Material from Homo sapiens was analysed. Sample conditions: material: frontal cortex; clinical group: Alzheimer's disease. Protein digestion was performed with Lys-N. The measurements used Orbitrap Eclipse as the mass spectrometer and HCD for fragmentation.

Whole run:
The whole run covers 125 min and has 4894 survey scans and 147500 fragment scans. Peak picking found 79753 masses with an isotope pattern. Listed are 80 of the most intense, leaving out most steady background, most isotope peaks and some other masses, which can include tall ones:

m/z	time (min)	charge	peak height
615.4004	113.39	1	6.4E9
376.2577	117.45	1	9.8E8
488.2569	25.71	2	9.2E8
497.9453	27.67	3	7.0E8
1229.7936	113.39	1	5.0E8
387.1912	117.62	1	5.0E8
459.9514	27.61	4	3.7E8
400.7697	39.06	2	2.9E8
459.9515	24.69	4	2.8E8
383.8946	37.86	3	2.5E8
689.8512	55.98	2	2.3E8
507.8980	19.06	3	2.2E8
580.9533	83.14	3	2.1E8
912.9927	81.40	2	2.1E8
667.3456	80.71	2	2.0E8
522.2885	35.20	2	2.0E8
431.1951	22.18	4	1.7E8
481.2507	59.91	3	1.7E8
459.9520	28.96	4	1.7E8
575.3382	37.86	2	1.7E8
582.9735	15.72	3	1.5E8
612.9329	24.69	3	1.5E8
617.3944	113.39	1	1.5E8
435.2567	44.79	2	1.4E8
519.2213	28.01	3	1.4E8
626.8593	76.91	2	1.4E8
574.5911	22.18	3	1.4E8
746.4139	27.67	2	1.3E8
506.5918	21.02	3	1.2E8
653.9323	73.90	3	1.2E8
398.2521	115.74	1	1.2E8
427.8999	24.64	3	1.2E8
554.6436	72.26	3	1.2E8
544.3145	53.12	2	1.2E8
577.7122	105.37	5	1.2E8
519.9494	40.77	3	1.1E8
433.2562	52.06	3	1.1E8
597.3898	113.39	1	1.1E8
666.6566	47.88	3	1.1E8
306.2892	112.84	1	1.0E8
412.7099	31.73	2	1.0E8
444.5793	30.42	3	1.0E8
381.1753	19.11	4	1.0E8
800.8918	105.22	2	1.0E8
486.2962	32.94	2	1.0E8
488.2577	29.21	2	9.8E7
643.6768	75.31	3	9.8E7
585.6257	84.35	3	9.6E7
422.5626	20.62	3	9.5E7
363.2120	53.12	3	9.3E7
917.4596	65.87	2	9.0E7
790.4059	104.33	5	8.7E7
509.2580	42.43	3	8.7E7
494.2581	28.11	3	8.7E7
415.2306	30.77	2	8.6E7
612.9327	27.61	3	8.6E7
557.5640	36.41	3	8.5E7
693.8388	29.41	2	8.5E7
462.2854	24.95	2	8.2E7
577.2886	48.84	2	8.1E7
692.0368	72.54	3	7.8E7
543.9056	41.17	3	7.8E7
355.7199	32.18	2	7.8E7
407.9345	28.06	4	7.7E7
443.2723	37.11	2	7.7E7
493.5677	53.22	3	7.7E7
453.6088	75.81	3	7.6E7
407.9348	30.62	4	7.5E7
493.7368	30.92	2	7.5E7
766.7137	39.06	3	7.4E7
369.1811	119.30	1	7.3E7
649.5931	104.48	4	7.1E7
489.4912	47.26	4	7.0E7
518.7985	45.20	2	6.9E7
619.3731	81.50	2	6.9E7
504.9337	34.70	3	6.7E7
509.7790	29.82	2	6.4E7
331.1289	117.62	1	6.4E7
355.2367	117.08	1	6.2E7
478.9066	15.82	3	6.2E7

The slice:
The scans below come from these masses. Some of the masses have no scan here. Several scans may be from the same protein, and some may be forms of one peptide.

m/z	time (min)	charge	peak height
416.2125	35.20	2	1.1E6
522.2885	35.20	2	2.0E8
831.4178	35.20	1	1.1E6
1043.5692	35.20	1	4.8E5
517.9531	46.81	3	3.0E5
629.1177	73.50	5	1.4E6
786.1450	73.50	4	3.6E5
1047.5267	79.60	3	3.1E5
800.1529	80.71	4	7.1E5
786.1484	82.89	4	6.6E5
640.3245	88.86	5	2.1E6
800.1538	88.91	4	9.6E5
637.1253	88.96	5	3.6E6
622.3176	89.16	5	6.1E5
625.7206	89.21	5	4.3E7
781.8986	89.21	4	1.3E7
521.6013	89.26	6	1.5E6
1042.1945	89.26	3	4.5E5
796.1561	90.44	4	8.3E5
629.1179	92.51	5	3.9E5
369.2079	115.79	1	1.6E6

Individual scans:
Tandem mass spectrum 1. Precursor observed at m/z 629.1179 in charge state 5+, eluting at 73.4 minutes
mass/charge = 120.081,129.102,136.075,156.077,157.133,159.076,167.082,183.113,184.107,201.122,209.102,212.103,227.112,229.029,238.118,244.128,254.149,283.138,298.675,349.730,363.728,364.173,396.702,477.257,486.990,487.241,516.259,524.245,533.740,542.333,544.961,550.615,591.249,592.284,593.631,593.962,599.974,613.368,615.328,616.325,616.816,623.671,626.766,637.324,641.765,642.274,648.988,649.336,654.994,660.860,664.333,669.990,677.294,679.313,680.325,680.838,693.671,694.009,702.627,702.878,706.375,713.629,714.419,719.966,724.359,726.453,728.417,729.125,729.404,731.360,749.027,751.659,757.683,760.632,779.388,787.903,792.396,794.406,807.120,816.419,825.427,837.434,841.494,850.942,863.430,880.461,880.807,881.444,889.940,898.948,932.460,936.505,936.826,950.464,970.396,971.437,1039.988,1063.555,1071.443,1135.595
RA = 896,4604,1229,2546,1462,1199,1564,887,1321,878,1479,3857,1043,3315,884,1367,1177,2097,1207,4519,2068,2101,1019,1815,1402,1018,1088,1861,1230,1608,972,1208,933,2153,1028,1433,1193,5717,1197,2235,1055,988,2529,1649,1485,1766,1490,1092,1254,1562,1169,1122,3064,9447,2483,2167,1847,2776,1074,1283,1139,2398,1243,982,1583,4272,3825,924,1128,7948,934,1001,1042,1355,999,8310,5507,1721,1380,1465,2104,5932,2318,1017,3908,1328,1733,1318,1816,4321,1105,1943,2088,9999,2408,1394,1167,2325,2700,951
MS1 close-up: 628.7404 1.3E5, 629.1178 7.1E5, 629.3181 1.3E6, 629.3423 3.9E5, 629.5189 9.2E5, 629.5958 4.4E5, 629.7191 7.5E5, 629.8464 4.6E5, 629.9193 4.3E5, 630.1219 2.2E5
Hits:
#1 KKVADALTN(deam)AVAHVDDM(ox)PNALSALSDLHAH (prob. 90%)
Peak labels: 950.464 (y9+); 679.313 (y6+); 731.360 (b21+++); 613.368 (b6+); 792.396 (y7+); 129.102 (b2++); 898.948 (b17++); 726.453 (b7+); 863.430 (y8+); 212.103 (int(PN)); 694.009 (b20+++ isotope); 156.077 (y1+); 1063.555 (y10+); 592.284 (y5+); 825.427 (b16++); 364.173 (y3+); 283.138 (int(PNA)); 363.728 (b7++); 693.671 (b20+++); 889.940 (b17-H2O++); 477.257 (y4+); 542.333 (b5+); 660.860 (b13++); 209.102 (y2-H2O+); 816.419 (b16-H2O++); 971.437 (y18-NH3++); 184.107 (int(PN-CO)); 550.615 (b16+++); 298.675 (b6-NH3++); 159.076 (int(SA)); 664.333 (y13-H2O++); 669.990 (b19+++); 932.460 (y9-H2O+); 227.112 (y2+); 396.702 (y7++); 183.113 (int(LS-H2O)); 201.122 (int(LS))

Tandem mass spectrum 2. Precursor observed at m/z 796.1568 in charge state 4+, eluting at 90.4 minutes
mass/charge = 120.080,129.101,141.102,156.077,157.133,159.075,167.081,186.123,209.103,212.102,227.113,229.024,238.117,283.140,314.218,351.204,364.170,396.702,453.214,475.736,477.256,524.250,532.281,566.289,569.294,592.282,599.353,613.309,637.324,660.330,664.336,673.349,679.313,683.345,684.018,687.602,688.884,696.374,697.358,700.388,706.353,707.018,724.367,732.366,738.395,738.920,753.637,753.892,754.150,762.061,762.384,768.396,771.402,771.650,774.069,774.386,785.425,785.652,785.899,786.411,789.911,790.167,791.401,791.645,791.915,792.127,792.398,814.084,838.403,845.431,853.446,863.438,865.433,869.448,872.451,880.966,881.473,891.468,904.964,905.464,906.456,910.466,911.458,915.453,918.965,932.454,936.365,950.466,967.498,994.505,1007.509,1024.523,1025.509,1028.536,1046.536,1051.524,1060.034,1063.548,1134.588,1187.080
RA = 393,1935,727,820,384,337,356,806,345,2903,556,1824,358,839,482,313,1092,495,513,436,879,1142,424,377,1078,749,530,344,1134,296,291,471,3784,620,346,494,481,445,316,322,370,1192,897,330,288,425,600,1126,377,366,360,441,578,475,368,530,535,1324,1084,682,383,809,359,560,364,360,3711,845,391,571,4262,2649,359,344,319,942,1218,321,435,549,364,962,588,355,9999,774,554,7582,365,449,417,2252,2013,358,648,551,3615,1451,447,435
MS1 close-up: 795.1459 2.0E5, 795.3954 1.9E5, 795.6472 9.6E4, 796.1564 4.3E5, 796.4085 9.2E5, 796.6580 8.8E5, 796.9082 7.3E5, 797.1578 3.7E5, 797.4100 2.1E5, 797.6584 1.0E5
Hits:
#1 KK(cam)VADALTNAVAHVDDMPNALSALSDLHAH (prob. 35%)
#2 (cam)-KKVADALTNAVAHVDDMPNALSALSDLHAH (prob. 30%)
#3 K(cam)KVADALTNAVAHVDDMPNALSALSDLHAH (prob. 20%)
Localization is not certain.
Peak labels under the best match: 918.965 (b17++); 950.466 (y9+); 853.446 (b16++); 679.313 (y6+); 792.398 (y7+); 1060.034 (b20++); 212.102 (int(PN)); 863.438 (y8+); 1024.523 (b19++); 1063.548 (y10+); 707.018 (b20+++); 364.170 (y3+); 569.294 (b16+++); 477.256 (y4+); 283.140 (int(PNA)); 156.077 (y1+); 932.454 (y9-H2O+); 592.282 (y5+); 683.345 (b19+++); 845.431 (y8-H2O+); 791.645 (precursor-H2O++++); 227.113 (y2+); 1051.524 (b20-NH3++); 599.353 (b5+); 774.386 (y7-H2O+); 396.702 (y7++); 314.218 (b2+); 688.884 (b13++); 673.349 (y13++); 1134.588 (y11+); 475.736 (y9++); 1187.080 (b23-NH3++); 532.281 (y10++); 967.498 (b18++); 209.103 (y2-H2O+); 159.075 (int(SA)); 664.336 (y13-H2O++)

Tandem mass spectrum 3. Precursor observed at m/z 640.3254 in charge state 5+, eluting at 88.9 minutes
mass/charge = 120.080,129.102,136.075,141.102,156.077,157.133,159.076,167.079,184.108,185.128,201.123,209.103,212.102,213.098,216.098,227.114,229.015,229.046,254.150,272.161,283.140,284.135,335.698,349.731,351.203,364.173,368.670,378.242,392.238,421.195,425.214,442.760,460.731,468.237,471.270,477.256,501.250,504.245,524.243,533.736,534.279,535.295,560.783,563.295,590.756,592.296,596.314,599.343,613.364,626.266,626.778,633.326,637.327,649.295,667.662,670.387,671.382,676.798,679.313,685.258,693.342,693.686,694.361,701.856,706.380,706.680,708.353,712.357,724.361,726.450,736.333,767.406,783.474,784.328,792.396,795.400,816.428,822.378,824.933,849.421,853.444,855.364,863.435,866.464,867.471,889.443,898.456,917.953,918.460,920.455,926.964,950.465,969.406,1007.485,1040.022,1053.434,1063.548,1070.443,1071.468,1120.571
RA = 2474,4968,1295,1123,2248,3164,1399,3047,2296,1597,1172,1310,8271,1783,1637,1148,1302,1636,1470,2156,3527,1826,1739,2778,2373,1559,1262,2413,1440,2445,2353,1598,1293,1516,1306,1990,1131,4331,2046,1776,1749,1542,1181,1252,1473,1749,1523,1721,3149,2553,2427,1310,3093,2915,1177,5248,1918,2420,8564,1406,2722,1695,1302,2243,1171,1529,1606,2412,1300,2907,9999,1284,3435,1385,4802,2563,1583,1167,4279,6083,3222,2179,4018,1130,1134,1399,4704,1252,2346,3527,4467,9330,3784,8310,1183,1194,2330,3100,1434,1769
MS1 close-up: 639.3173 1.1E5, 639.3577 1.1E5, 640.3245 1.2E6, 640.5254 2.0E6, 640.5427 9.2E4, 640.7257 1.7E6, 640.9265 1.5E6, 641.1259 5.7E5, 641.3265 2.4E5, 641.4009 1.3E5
Hits:
#1 KKVADALTNAVAHVDDM(ox)PNALSALSDLH(cam)AH (prob. 30%)
#2 KKVADALTNAVAHVDDM(ox)PNALSALSD(cam)LHAH (prob. 25%)
#3 KKVADALTNAVAHVDDM(ox)PNALSALSDLHAH(cam) (prob. 20%)
Localization is not certain.
Peak labels under the best match: 736.333 (y6+); 1007.485 (y9+); 849.421 (y7+); 129.102 (b2++); 898.456 (b17++); 504.245 (y9++); 824.933 (b16++); 283.140 (int(PNA)); 920.455 (y8+); 613.364 (b6+); 649.295 (y5+); 726.450 (b7+); 693.342 (b20+++); 421.195 (y3+); 425.214 (y7++); 156.077 (y1+); 701.856 (y13++); 272.161 (int(ALS)); 1120.571 (y10+); 534.279 (y4+); 816.428 (b16-NH3++); 596.314 (y11++); 468.237 (y13+++); 254.150 (int(ALS-H2O)); 889.443 (b17-H2O++); 209.103 (y2-H2O+); 471.270 (b9++); 460.731 (y8++); 368.670 (y6++); 560.783 (y10++); 227.114 (y2+)

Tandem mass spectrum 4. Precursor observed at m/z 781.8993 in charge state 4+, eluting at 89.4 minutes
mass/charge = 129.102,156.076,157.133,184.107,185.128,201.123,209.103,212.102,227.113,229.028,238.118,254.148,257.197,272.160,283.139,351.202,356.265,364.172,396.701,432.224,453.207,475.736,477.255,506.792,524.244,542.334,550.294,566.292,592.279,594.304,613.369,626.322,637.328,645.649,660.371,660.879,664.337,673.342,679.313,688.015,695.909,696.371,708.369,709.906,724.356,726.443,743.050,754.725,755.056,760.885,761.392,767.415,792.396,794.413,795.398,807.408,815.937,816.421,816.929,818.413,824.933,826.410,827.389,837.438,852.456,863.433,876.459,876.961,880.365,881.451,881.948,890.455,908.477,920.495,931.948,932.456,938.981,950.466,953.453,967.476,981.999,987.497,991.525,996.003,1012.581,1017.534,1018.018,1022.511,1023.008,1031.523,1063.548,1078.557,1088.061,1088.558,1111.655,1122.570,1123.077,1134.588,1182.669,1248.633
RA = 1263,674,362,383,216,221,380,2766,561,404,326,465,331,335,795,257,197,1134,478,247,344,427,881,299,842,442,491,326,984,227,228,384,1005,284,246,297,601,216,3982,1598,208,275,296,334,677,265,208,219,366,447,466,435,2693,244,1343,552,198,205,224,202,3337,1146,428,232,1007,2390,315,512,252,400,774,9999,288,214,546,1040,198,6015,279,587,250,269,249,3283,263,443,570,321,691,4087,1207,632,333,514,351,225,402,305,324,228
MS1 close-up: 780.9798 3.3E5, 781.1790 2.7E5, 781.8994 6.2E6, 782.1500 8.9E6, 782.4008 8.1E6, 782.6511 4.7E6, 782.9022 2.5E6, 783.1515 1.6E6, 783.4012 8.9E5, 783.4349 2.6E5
Against scan 1, the neutral mass is about 16.99 Da lighter. Recurring here: that scan's y4+, y5+, y6+, y7+, y7++, y8+, y9+ and y10+. Shifted by that mass, divided by the ion's charge: scan 1's b17++ to 890.455, b19+++ to 664.337, b20+++ to 688.015.
Hits:
#1 KKVADALTNAVAHVDDMPNALSALSDLHAH (prob. 99%)
Peak labels: 890.455 (b17++); 950.466 (y9+); 1031.523 (b20++); 679.313 (y6+); 824.933 (b16++); 996.003 (b19++); 212.102 (int(PN)); 792.396 (y7+); 863.433 (y8+); 688.015 (b20+++); 129.102 (b2++); 1063.548 (y10+); 364.172 (y3+); 932.456 (y9-H2O+); 592.279 (y5+); 477.255 (y4+); 283.139 (int(PNA)); 881.948 (b17-NH3++); 1023.008 (b20-NH3++); 156.076 (y1+); 664.337 (b19+++); 227.113 (y2+); 1088.558 (b21++ isotope); 550.294 (b16+++); 396.701 (y7++); 254.148 (int(ALS-H2O)); 542.334 (b5+); 767.415 (b15++); 475.736 (y9++); 1123.077 (b22-NH3++); 881.451 (b17-H2O++); 626.322 (b18+++); 184.107 (int(PN-CO)); 209.103 (y2-H2O+); 755.056 (b22+++ isotope); 157.133 (int(AL-CO)); 1111.655 (b11+); 453.207 (int(SDLH)); 272.160 (int(ALS)); 709.906 (b14++); 1088.061 (b21++); 257.197 (b2+); 1182.669 (b12+); 1022.511 (b20-H2O++); 1134.588 (y11+); 506.792 (b10++); 987.497 (b19-NH3++); 726.443 (b7+); 1012.581 (b10+); 432.224 (y8++); 660.371 (b13++); 613.369 (b6+); 1248.633 (y12+); 1122.570 (b22-H2O++); 816.929 (b16-NH3++ isotope); 201.123 (int(LS)); 754.725 (b22+++); 185.128 (int(AL)); 673.342 (y13++); 816.421 (b16-NH3++); 815.937 (b16-H2O++); 938.981 (b18++); 356.265 (b3+)

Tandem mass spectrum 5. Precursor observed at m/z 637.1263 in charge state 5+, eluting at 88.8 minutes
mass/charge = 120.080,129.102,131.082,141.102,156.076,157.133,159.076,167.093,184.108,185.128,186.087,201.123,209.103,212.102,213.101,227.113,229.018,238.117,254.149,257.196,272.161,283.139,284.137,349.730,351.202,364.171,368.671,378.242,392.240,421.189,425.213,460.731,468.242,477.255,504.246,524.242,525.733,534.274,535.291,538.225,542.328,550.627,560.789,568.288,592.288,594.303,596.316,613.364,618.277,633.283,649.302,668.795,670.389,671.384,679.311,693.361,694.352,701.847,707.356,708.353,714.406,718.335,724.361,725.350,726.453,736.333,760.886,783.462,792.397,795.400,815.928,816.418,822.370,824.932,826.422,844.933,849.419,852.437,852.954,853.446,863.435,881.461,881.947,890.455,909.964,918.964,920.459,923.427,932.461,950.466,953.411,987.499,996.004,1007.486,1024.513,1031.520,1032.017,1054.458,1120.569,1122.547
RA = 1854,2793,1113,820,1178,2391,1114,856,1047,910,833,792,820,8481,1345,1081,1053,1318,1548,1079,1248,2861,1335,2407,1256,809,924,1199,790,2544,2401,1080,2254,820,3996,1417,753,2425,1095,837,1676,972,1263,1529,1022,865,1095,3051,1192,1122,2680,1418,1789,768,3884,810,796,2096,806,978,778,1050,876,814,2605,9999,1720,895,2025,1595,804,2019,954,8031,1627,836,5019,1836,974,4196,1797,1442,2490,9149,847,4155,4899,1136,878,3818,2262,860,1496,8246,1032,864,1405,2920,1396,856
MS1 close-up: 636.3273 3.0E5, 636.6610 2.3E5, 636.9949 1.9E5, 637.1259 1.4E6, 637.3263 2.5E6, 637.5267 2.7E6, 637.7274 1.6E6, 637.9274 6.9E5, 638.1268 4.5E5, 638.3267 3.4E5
Hits:
#1 KKVADALTNAVAHVDDMPNALSALSDLH(cam)AH (prob. 40%)
#2 KKVADALTNAVAHVDDMPNALSALSD(cam)LHAH (prob. 25%)
#3 KKVADALTNAVAHVDDMPNALSALSDLHAH(cam) (prob. 10%)
Localization is not certain.
Peak labels under the best match: 736.333 (y6+); 890.455 (b17++); 212.102 (int(PN)); 1007.486 (y9+); 824.932 (b16++); 849.419 (y7+); 920.459 (y8+); 504.246 (y9++); 613.364 (b6+); 283.139 (int(PNA)); 129.102 (b2++); 649.302 (y5+); 726.453 (b7+); 421.189 (y3+); 881.947 (b17-NH3++); 534.274 (y4+); 425.213 (y7++); 157.133 (int(AL-CO)); 468.242 (y13+++); 816.418 (b16-NH3++); 542.328 (b5+); 254.149 (int(ALS-H2O)); 996.004 (b19++); 1032.017 (b20++ isotope); 1120.569 (y10+); 560.789 (y10++); 272.161 (int(ALS)); 156.076 (y1+); 923.427 (y17-NH3++); 159.076 (int(SA)); 131.082 (int(SA-CO)); 227.113 (y2+); 460.731 (y8++); 257.196 (b2+); 184.108 (int(PN-CO)); 368.671 (y6++); 185.128 (int(AL)); 1031.520 (b20++); 186.087 (int(NA)); 209.103 (y2-H2O+); 815.928 (b16-H2O++); 201.123 (int(LS))

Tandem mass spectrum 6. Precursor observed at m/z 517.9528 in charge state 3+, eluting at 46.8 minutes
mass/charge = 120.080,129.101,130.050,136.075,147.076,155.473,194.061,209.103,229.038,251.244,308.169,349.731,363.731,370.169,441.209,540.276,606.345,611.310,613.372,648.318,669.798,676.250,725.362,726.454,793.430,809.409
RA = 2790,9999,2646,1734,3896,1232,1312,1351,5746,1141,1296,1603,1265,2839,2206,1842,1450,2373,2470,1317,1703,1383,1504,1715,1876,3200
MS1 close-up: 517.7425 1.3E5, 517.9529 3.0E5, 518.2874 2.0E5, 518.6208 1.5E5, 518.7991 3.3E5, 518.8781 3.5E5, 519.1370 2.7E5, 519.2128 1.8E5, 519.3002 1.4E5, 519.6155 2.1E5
Compared with scan 4, this peptide measures about 1572.73 Da lighter. The peaks in common include that scan's b2++, b6+ and b7+.
Hits:
#1 KKVADALTNAVAHVD (prob. 99%)
Peak labels: 129.101 (b2++); 370.169 (y3+); 613.372 (b6+); 611.310 (y6+); 441.209 (y4+); 540.276 (y5+); 726.454 (b7+); 725.362 (y7+); 209.103 (int(AH)); 308.169 (int(VAH)); 363.731 (b7++)

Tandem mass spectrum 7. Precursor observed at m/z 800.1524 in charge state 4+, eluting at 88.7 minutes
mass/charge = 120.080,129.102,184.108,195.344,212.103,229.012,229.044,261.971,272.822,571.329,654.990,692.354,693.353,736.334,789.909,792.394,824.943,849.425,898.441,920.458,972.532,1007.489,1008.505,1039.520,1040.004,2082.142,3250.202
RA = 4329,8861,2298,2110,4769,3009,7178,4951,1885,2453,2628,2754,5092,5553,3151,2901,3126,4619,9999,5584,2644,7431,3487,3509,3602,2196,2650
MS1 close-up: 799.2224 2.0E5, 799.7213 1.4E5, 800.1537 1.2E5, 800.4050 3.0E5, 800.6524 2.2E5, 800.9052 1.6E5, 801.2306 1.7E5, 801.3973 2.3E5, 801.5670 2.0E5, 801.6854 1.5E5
Hits:
#1 KKVADALTNAVAHVDDM(ox)PNALSALSDLH(cam)AH (prob. 15%)
#2 KKVADALTNAVAHVDDM(ox)PNALSALSDLHAH(cam) (prob. 15%)
#3 KKVADALTNAVAHVDDM(ox)PNALSALSD(cam)LHAH (prob. 10%)
Localization is not certain.
Peak labels under the best match: 898.441 (b17++); 129.102 (b2++); 1007.489 (y9+); 920.458 (y8+); 736.334 (y6+); 693.353 (b20+++); 212.103 (int(PN)); 849.425 (y7+); 1039.520 (b20++); 824.943 (b16++); 184.108 (int(PN-CO))

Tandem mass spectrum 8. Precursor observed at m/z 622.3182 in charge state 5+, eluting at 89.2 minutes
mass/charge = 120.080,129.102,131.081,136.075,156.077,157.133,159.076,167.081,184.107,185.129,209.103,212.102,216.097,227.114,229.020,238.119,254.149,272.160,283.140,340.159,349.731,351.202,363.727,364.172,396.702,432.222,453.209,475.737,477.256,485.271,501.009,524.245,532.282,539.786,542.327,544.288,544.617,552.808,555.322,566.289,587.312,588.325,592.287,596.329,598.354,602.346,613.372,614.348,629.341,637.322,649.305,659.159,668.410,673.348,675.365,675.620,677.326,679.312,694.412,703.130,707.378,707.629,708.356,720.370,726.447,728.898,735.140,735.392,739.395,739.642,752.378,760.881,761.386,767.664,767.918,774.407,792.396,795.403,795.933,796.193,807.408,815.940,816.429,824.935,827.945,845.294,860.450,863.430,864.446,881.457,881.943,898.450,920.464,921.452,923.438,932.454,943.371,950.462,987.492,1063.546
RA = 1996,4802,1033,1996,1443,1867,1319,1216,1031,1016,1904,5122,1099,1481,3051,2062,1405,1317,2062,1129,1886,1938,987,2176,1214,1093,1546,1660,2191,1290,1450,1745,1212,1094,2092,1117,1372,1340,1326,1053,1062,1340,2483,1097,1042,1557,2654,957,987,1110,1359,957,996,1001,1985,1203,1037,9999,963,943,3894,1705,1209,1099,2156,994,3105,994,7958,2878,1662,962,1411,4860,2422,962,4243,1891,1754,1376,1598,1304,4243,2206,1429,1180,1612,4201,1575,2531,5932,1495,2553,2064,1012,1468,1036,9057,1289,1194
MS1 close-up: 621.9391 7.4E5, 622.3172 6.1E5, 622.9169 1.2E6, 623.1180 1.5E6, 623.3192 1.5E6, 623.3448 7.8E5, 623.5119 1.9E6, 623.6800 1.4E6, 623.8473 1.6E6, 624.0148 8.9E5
Relative to scan 4, this peptide measures about 17.01 Da lighter. The peaks in common include that scan's y7+, y7++, y8+, y8++, y9+, y9++, y10+ and y13++. Moved by the same mass, divided by the ion's charge: that scan's b16++ to 816.429, b16+++ to 544.617, b17++ to 881.943, b19++ to 987.492.
Hits:
#1 KKVADALTN(-nh3)AVAHVDDMPNALSALSDLHAH (prob. 60%)
Peak labels: 679.312 (y6+); 950.462 (y9+); 881.943 (b17++); 129.102 (b2++); 792.396 (y7+); 816.429 (b16++); 863.430 (y8+); 613.372 (b6+); 592.287 (y5+); 477.256 (y4+); 364.172 (y3+); 726.447 (b7+); 542.327 (b5+); 921.452 (b18-H2O++); 283.140 (int(PNA)); 209.103 (y2-H2O+); 475.737 (y9++); 807.408 (b16-H2O++); 453.209 (int(SDLH)); 227.114 (y2+); 932.454 (y9-H2O+); 156.077 (y1+); 254.149 (int(ALS-H2O)); 544.617 (b16+++); 272.160 (int(ALS)); 987.492 (b19++); 396.702 (y7++); 532.282 (y10++); 1063.546 (y10+); 340.159 (y6++); 596.329 (b6-NH3+); 432.222 (y8++); 673.348 (y13++); 363.727 (b7++)

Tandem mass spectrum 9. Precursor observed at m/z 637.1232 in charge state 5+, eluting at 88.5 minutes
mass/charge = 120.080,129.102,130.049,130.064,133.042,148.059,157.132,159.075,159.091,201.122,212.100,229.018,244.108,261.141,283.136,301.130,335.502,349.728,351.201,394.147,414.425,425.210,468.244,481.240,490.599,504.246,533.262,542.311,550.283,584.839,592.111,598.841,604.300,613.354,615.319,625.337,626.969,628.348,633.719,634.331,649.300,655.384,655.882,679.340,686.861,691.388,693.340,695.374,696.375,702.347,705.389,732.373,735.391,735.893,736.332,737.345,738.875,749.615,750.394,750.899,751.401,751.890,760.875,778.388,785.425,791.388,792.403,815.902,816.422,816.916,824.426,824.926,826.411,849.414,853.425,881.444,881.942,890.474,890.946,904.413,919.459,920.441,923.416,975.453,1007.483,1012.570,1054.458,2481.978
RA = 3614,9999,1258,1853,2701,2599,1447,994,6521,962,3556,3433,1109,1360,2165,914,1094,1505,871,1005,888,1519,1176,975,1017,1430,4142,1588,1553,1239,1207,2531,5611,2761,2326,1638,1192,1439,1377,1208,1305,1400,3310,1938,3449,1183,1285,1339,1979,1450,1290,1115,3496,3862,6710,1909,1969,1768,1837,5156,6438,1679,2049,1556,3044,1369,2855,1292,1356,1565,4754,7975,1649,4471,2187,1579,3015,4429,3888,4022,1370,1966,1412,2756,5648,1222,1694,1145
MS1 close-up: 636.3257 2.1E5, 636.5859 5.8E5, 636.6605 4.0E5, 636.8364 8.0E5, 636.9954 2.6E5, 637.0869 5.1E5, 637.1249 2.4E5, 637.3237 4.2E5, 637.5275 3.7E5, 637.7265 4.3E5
Hits:
#1 KKVADALTNAVAHVDDMPNALSALSDLH(cam)AH (prob. 15%)
#2 KKVADALTNAVAHVDDMPNALSALSDLHAH(cam) (prob. 15%)
#3 KKVADALTNAVAHVDDMPNALSALSD(cam)LHAH (prob. 10%)
Localization is not certain.
Peak labels under the best match: 129.102 (b2++); 824.926 (b16++); 736.332 (y6+); 1007.483 (y9+); 849.414 (y7+); 881.942 (b17-NH3++); 613.354 (b6+); 283.136 (int(PNA)); 920.441 (y8+); 881.444 (b17-H2O++); 778.388 (b23+++); 550.283 (b16+++); 425.210 (y7++); 504.246 (y9++); 923.416 (y17-NH3++); 633.719 (precursor-NH3^5); 816.422 (b16-NH3++); 649.300 (y5+); 693.340 (y13-NH3++); 1012.570 (b10+); 468.244 (y13+++)

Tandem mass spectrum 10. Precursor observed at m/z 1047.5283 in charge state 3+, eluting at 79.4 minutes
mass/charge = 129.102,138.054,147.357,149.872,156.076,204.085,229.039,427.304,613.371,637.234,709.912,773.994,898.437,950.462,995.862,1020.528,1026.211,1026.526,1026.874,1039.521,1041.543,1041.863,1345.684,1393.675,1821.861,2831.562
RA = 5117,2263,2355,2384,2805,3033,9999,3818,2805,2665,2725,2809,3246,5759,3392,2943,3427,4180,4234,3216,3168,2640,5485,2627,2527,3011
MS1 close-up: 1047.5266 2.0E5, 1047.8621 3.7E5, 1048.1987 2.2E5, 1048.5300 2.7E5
Compared with scan 1, this peptide measures about 0.99 Da lighter. Shared peaks include scan 1's b2++, b6+, y1+ and y9+. Shifted by that mass, divided by the ion's charge: scan 1's b17++ to 898.437.
Hits:
#1 KKVADALTNAVAHVDDM(ox)PNALSALSDLHAH (prob. 90%)
Peak labels: 950.462 (y9+); 1345.684 (y13+); 129.102 (b2++); 427.304 (b4+); 898.437 (b17++); 1039.521 (b20++); 1041.543 (precursor-H2O+++); 156.076 (y1+); 613.371 (b6+); 709.912 (b14++); 1041.863 (precursor-NH3+++); 1821.861 (y17+)

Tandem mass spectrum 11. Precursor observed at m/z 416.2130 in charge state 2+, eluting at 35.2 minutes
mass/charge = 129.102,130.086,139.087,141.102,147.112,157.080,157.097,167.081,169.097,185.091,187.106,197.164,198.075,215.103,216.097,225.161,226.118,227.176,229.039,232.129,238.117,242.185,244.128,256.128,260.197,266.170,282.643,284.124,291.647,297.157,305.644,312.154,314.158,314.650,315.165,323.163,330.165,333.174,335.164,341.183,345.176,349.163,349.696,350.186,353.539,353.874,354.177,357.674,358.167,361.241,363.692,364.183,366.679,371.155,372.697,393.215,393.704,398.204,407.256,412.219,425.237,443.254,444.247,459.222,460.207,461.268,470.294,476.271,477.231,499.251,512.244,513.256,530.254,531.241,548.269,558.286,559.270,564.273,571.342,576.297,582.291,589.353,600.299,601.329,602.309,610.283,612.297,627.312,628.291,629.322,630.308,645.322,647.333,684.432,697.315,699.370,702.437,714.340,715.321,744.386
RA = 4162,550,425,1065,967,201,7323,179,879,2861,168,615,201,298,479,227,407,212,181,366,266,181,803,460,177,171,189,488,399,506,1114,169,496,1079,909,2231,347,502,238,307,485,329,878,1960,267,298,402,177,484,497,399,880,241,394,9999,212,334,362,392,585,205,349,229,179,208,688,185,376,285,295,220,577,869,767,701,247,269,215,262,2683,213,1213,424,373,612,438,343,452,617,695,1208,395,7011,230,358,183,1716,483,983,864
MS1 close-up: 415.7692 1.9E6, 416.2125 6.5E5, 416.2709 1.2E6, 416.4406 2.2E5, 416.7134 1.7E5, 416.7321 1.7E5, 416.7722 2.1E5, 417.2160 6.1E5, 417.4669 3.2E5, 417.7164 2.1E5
Hits:
#1 SPADKTNV (prob. 99%)
Peak labels: 372.697 (y7++); 157.097 (a2+); 647.333 (y6+); 185.091 (b2+); 576.297 (y5+); 630.308 (y6-NH3+); 141.102 (int(PA-CO)); 315.165 (y3-H2O+); 364.183 (y7-NH3++); 169.097 (int(PA)); 744.386 (y7+); 244.128 (int(DK)); 629.322 (y6-H2O+); 461.268 (y4+); 412.219 (int(PADK)); 333.174 (y3+); 284.124 (int(PAD)); 345.176 (int(DKT)); 714.340 (b7+); 216.097 (int(TN)); 256.128 (b3+); 627.312 (int(PADKTN)); 600.299 (b6+); 291.647 (b6-H2O++); 363.692 (y7-H2O++); 371.155 (b4+); 232.129 (y2+); 697.315 (b7-NH3+); 349.163 (b7-NH3++); 215.103 (y2-NH3+); 499.251 (b5+); 559.270 (y5-NH3+); 238.117 (b3-H2O+); 558.286 (y5-H2O+); 444.247 (y4-NH3+); 582.291 (b6-H2O+); 167.081 (b2-H2O+); 357.674 (b7++)

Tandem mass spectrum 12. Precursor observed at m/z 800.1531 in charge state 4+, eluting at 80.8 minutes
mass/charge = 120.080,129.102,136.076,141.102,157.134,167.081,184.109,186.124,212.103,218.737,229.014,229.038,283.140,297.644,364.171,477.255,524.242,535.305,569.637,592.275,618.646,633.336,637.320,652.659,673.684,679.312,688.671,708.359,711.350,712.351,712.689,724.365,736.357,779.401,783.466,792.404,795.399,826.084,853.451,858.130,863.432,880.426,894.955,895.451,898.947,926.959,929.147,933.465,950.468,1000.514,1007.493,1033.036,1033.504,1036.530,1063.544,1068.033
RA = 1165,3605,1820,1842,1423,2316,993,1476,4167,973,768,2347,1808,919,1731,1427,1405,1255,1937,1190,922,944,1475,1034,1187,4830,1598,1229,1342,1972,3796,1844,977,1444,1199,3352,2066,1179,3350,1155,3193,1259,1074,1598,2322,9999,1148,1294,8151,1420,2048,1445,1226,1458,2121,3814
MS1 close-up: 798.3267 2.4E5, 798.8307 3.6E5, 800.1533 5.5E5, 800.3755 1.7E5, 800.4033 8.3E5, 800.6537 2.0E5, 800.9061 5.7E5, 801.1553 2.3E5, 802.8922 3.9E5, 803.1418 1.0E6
Hits:
#1 KK(cam)VADALTNAVAHVDDM(ox)PNALSALSDLHAH (prob. 15%)
#2 KKVAD(cam)ALTNAVAHVDDM(ox)PNALSALSDLHAH (prob. 10%)
#3 K(cam)KVADALTNAVAHVDDM(ox)PNALSALSDLHAH (prob. 5%)
#4 (cam)-KKVADALTNAVAHVDDM(ox)PNALSALSDLHAH (prob. 5%)
Localization is not certain.
Peak labels under the best match: 926.959 (b17++); 950.468 (y9+); 679.312 (y6+); 212.103 (int(PN)); 1068.033 (b20++); 712.689 (b20+++ isotope); 792.404 (y7+); 853.451 (b16++); 863.432 (y8+); 1063.544 (y10+); 712.351 (b20+++); 283.140 (int(PNA)); 364.171 (y3+); 688.671 (b19+++); 477.255 (y4+); 535.305 (b10++); 783.466 (b7+); 592.275 (y5+)

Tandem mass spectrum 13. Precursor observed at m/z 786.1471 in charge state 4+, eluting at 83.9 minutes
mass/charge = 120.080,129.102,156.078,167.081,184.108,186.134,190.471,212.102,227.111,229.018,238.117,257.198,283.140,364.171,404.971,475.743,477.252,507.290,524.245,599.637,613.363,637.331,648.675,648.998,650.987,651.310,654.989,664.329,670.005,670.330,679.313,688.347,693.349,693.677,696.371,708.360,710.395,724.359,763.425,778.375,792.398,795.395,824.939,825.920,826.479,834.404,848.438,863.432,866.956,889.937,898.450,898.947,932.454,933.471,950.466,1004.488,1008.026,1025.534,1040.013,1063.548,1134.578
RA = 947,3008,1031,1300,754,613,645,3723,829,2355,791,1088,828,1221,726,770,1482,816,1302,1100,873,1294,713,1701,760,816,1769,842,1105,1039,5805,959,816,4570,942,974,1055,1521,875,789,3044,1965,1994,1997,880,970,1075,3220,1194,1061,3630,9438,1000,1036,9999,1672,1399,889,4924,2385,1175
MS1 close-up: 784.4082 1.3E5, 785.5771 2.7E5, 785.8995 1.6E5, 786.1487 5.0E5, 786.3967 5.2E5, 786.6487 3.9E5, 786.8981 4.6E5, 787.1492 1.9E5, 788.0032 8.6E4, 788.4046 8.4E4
Hits:
#1 KKVADALTNAVAHVDDM(ox)PN(deam)ALSALSDLHAH (prob. 40%)
#2 KKVADALTN(deam)AVAHVDDM(ox)PNALSALSDLHAH (prob. 40%)
#3 KKVADALTNAVAHVDDM(ox)PNALSALSDLHAH selected as M+1 (prob. 5%)
Peak labels under the best match: 950.466 (y9+); 679.313 (y6+); 1040.013 (b20++); 693.677 (b20+++); 898.450 (b17++); 863.432 (y8+); 792.398 (y7+); 129.102 (b2++); 1063.548 (y10+); 824.939 (b16++); 1004.488 (b19++); 477.252 (y4+); 364.171 (y3+); 1134.578 (y11+); 670.005 (b19+++); 257.198 (b2+); 889.937 (b17-NH3++); 156.078 (y1+); 932.454 (y9-H2O+); 613.363 (b6+); 227.111 (y2+); 475.743 (y9++)

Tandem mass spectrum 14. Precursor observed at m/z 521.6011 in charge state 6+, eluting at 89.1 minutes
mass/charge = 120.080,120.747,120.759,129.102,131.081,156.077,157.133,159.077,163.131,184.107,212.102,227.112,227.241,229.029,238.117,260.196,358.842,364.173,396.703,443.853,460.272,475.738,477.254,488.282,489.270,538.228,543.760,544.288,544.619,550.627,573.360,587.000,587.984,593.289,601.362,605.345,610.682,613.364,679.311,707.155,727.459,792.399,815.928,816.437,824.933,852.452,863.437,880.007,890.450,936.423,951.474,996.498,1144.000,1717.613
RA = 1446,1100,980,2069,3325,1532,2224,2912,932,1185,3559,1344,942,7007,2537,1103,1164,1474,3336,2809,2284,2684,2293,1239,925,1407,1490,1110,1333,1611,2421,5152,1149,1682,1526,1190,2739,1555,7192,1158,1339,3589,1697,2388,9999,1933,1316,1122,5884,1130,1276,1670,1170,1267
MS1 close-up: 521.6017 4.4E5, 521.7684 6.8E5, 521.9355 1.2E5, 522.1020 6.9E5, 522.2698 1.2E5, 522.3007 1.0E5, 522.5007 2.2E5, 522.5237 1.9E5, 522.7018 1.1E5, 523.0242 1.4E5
Same neutral mass as scan 4, in a different charge state and at about the same time. Shared peaks include scan 4's y2+, y3+, y4+, y6+, y7+, y7++, y8+ and y9++.
Hits:
#1 KKVADALTNAVAHVDDMPNALSALSDLHAH (prob. 90%)
Peak labels: 824.933 (b16++); 679.311 (y6+); 890.450 (b17++); 792.399 (y7+); 396.703 (y7++); 475.738 (y9++); 816.437 (b16-H2O++ isotope); 477.254 (y4+); 129.102 (b2++); 815.928 (b16-H2O++); 613.364 (b6+); 156.077 (y1+); 364.173 (y3+); 227.112 (y2+); 863.437 (y8+)

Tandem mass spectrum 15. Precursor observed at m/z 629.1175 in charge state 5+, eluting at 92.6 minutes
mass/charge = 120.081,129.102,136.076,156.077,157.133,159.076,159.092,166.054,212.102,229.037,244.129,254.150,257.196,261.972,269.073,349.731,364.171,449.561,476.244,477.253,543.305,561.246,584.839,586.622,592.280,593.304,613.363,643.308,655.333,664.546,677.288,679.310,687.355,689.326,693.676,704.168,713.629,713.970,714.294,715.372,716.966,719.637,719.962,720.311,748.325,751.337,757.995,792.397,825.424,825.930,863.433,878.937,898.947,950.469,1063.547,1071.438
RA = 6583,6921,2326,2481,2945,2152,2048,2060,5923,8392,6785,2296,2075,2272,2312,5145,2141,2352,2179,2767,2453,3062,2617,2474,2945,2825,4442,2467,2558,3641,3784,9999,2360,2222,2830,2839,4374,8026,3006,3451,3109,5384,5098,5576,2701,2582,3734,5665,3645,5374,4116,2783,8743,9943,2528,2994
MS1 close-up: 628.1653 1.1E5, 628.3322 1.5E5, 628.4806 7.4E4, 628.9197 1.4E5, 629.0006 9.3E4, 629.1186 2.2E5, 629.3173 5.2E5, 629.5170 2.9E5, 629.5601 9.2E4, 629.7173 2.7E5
The same precursor as scan 1, but 19 min later. The peaks in common include scan 1's y3+, y4+, y5+, y6+, y7+, y8+, y9+ and y10+.
Hits:
#1 KKVADALTN(deam)AVAHVDDM(ox)PNALSALSDLHAH (prob. 75%)
Peak labels: 679.310 (y6+); 950.469 (y9+); 898.947 (b17++); 129.102 (b2++); 792.397 (y7+); 825.930 (b16++ isotope); 613.363 (b6+); 863.433 (y8+); 825.424 (b16++); 592.280 (y5+); 693.676 (b20+++); 477.253 (y4+); 1063.547 (y10+); 156.077 (y1+); 364.171 (y3+); 257.196 (b2+)

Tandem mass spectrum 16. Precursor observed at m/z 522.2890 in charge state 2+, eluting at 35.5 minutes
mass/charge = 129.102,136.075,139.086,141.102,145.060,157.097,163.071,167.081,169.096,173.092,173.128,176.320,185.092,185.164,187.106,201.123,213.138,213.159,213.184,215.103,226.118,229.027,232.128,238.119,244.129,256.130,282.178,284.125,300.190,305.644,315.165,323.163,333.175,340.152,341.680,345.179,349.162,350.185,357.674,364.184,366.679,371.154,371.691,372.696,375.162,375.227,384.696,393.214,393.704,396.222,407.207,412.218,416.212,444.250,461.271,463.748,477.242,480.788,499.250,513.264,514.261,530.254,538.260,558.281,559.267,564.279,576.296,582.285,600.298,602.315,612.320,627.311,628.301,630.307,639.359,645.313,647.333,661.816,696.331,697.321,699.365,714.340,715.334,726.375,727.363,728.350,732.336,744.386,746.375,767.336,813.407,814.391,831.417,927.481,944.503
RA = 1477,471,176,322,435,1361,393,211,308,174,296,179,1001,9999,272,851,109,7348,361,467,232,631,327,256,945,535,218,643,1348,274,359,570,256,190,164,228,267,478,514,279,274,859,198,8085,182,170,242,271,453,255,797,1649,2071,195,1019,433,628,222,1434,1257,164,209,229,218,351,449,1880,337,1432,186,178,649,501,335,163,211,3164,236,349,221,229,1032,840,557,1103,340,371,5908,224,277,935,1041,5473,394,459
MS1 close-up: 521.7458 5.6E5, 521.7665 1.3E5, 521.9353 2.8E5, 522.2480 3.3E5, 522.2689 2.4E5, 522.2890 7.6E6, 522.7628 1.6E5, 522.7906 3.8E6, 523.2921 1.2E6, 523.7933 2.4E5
Relative to scan 11, the neutral mass is about 212.15 Da heavier. The two peak together, so the shorter may have broken off the longer in the ion source. Recurring here: scan 11's y2+, y3+, y4+, y5+, y6+, y7+ and y7++. Moved by the same mass, divided by the ion's charge: that scan's b7++ to 463.748 (b9++ here).
Hits:
#1 VLSPADKTNV (prob. 99%)
Peak labels: 185.164 (a2+); 372.696 (y7++); 213.159 (b2+); 744.386 (y7+); 831.417 (y8+); 647.333 (y6+); 416.212 (y8++); 576.296 (y5+); 412.218 (int(PADK)); 157.097 (int(SP-CO)); 300.190 (b3+); 513.264 (int(PADKT)); 727.363 (y7-NH3+); 814.391 (y8-NH3+); 461.271 (y4+); 185.092 (int(SP)); 244.129 (int(DK)); 813.407 (y8-H2O+); 371.154 (int(SPAD)); 201.123 (int(LS)); 407.207 (y8-H2O++); 627.311 (int(PADKTN)); 284.125 (int(PAD)); 726.375 (y7-H2O+); 256.130 (int(SPA)); 215.103 (y2-NH3+); 944.503 (y9+); 463.748 (b9++); 927.481 (y9-NH3+); 315.165 (y3-H2O+); 559.267 (y5-NH3+); 630.307 (y6-NH3+); 232.128 (y2+); 141.102 (int(PA-CO)); 169.096 (int(PA)); 173.128 (int(LS-CO)); 364.184 (y7-NH3++); 238.119 (int(SPA-H2O)); 333.175 (y3+); 282.178 (b3-H2O+); 558.281 (y5-H2O+); 167.081 (int(SP-H2O))

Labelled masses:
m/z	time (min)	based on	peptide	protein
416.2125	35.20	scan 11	SPADKTNV	HBA1 (or a close relative)
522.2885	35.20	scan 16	VLSPADKTNV	HBA1 (or a close relative)
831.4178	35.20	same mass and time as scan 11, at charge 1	SPADKTNV	HBA1 (or a close relative)
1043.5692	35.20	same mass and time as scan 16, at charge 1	VLSPADKTNV	HBA1 (or a close relative)
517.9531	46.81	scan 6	KKVADALTNAVAHVD	HBA1 (or a close relative)
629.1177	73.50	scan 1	KKVADALTN(deam)AVAHVDDM(ox)PNALSALSDLHAH	HBA1 (or a close relative)
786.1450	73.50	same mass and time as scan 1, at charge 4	KKVADALTN(deam)AVAHVDDM(ox)PNALSALSDLHAH	HBA1 (or a close relative)
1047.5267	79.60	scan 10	KKVADALTNAVAHVDDM(ox)PNALSALSDLHAH	HBA1 (or a close relative)
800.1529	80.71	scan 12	KK(cam)VADALTNAVAHVDDM(ox)PNALSALSDLHAH (only a guess)	HBA1 (or a close relative), if the peptide is right
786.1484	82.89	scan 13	KKVADALTNAVAHVDDM(ox)PN(deam)ALSALSDLHAH (modification uncertain)	HBA1 (or a close relative)
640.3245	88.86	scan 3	KKVADALTNAVAHVDDM(ox)PNALSALSDLH(cam)AH (only a guess)	HBA1 (or a close relative), if the peptide is right
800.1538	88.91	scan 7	KKVADALTNAVAHVDDM(ox)PNALSALSDLH(cam)AH (only a guess)	HBA1 (or a close relative), if the peptide is right
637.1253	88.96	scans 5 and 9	KKVADALTNAVAHVDDMPNALSALSDLH(cam)AH (only a guess)	HBA1 (or a close relative), if the peptide is right
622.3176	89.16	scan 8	KKVADALTN(-nh3)AVAHVDDMPNALSALSDLHAH (uncertain)	HBA1 (or a close relative), if the peptide is right
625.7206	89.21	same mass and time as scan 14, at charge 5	KKVADALTNAVAHVDDMPNALSALSDLHAH	HBA1 (or a close relative)
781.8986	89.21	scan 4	KKVADALTNAVAHVDDMPNALSALSDLHAH	HBA1 (or a close relative)
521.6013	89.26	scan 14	KKVADALTNAVAHVDDMPNALSALSDLHAH	HBA1 (or a close relative)
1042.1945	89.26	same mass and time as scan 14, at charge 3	KKVADALTNAVAHVDDMPNALSALSDLHAH	HBA1 (or a close relative)
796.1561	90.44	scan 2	KK(cam)VADALTNAVAHVDDMPNALSALSDLHAH (only a guess)	HBA1 (or a close relative), if the peptide is right
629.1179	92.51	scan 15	KKVADALTN(deam)AVAHVDDM(ox)PNALSALSDLHAH (uncertain)	HBA1 (or a close relative), if the peptide is right
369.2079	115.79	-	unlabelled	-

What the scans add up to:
- Scans 1, 4, 6, 10, 11, 13, 14 and 16: 4 peptides of Hemoglobin subunit alpha (HBA1, P69905). These scans cover residues 2-11 and 61-90 of its 142 residues. Scans 2, 3, 5, 7, 8, 9, 12 and 15 may belong here too.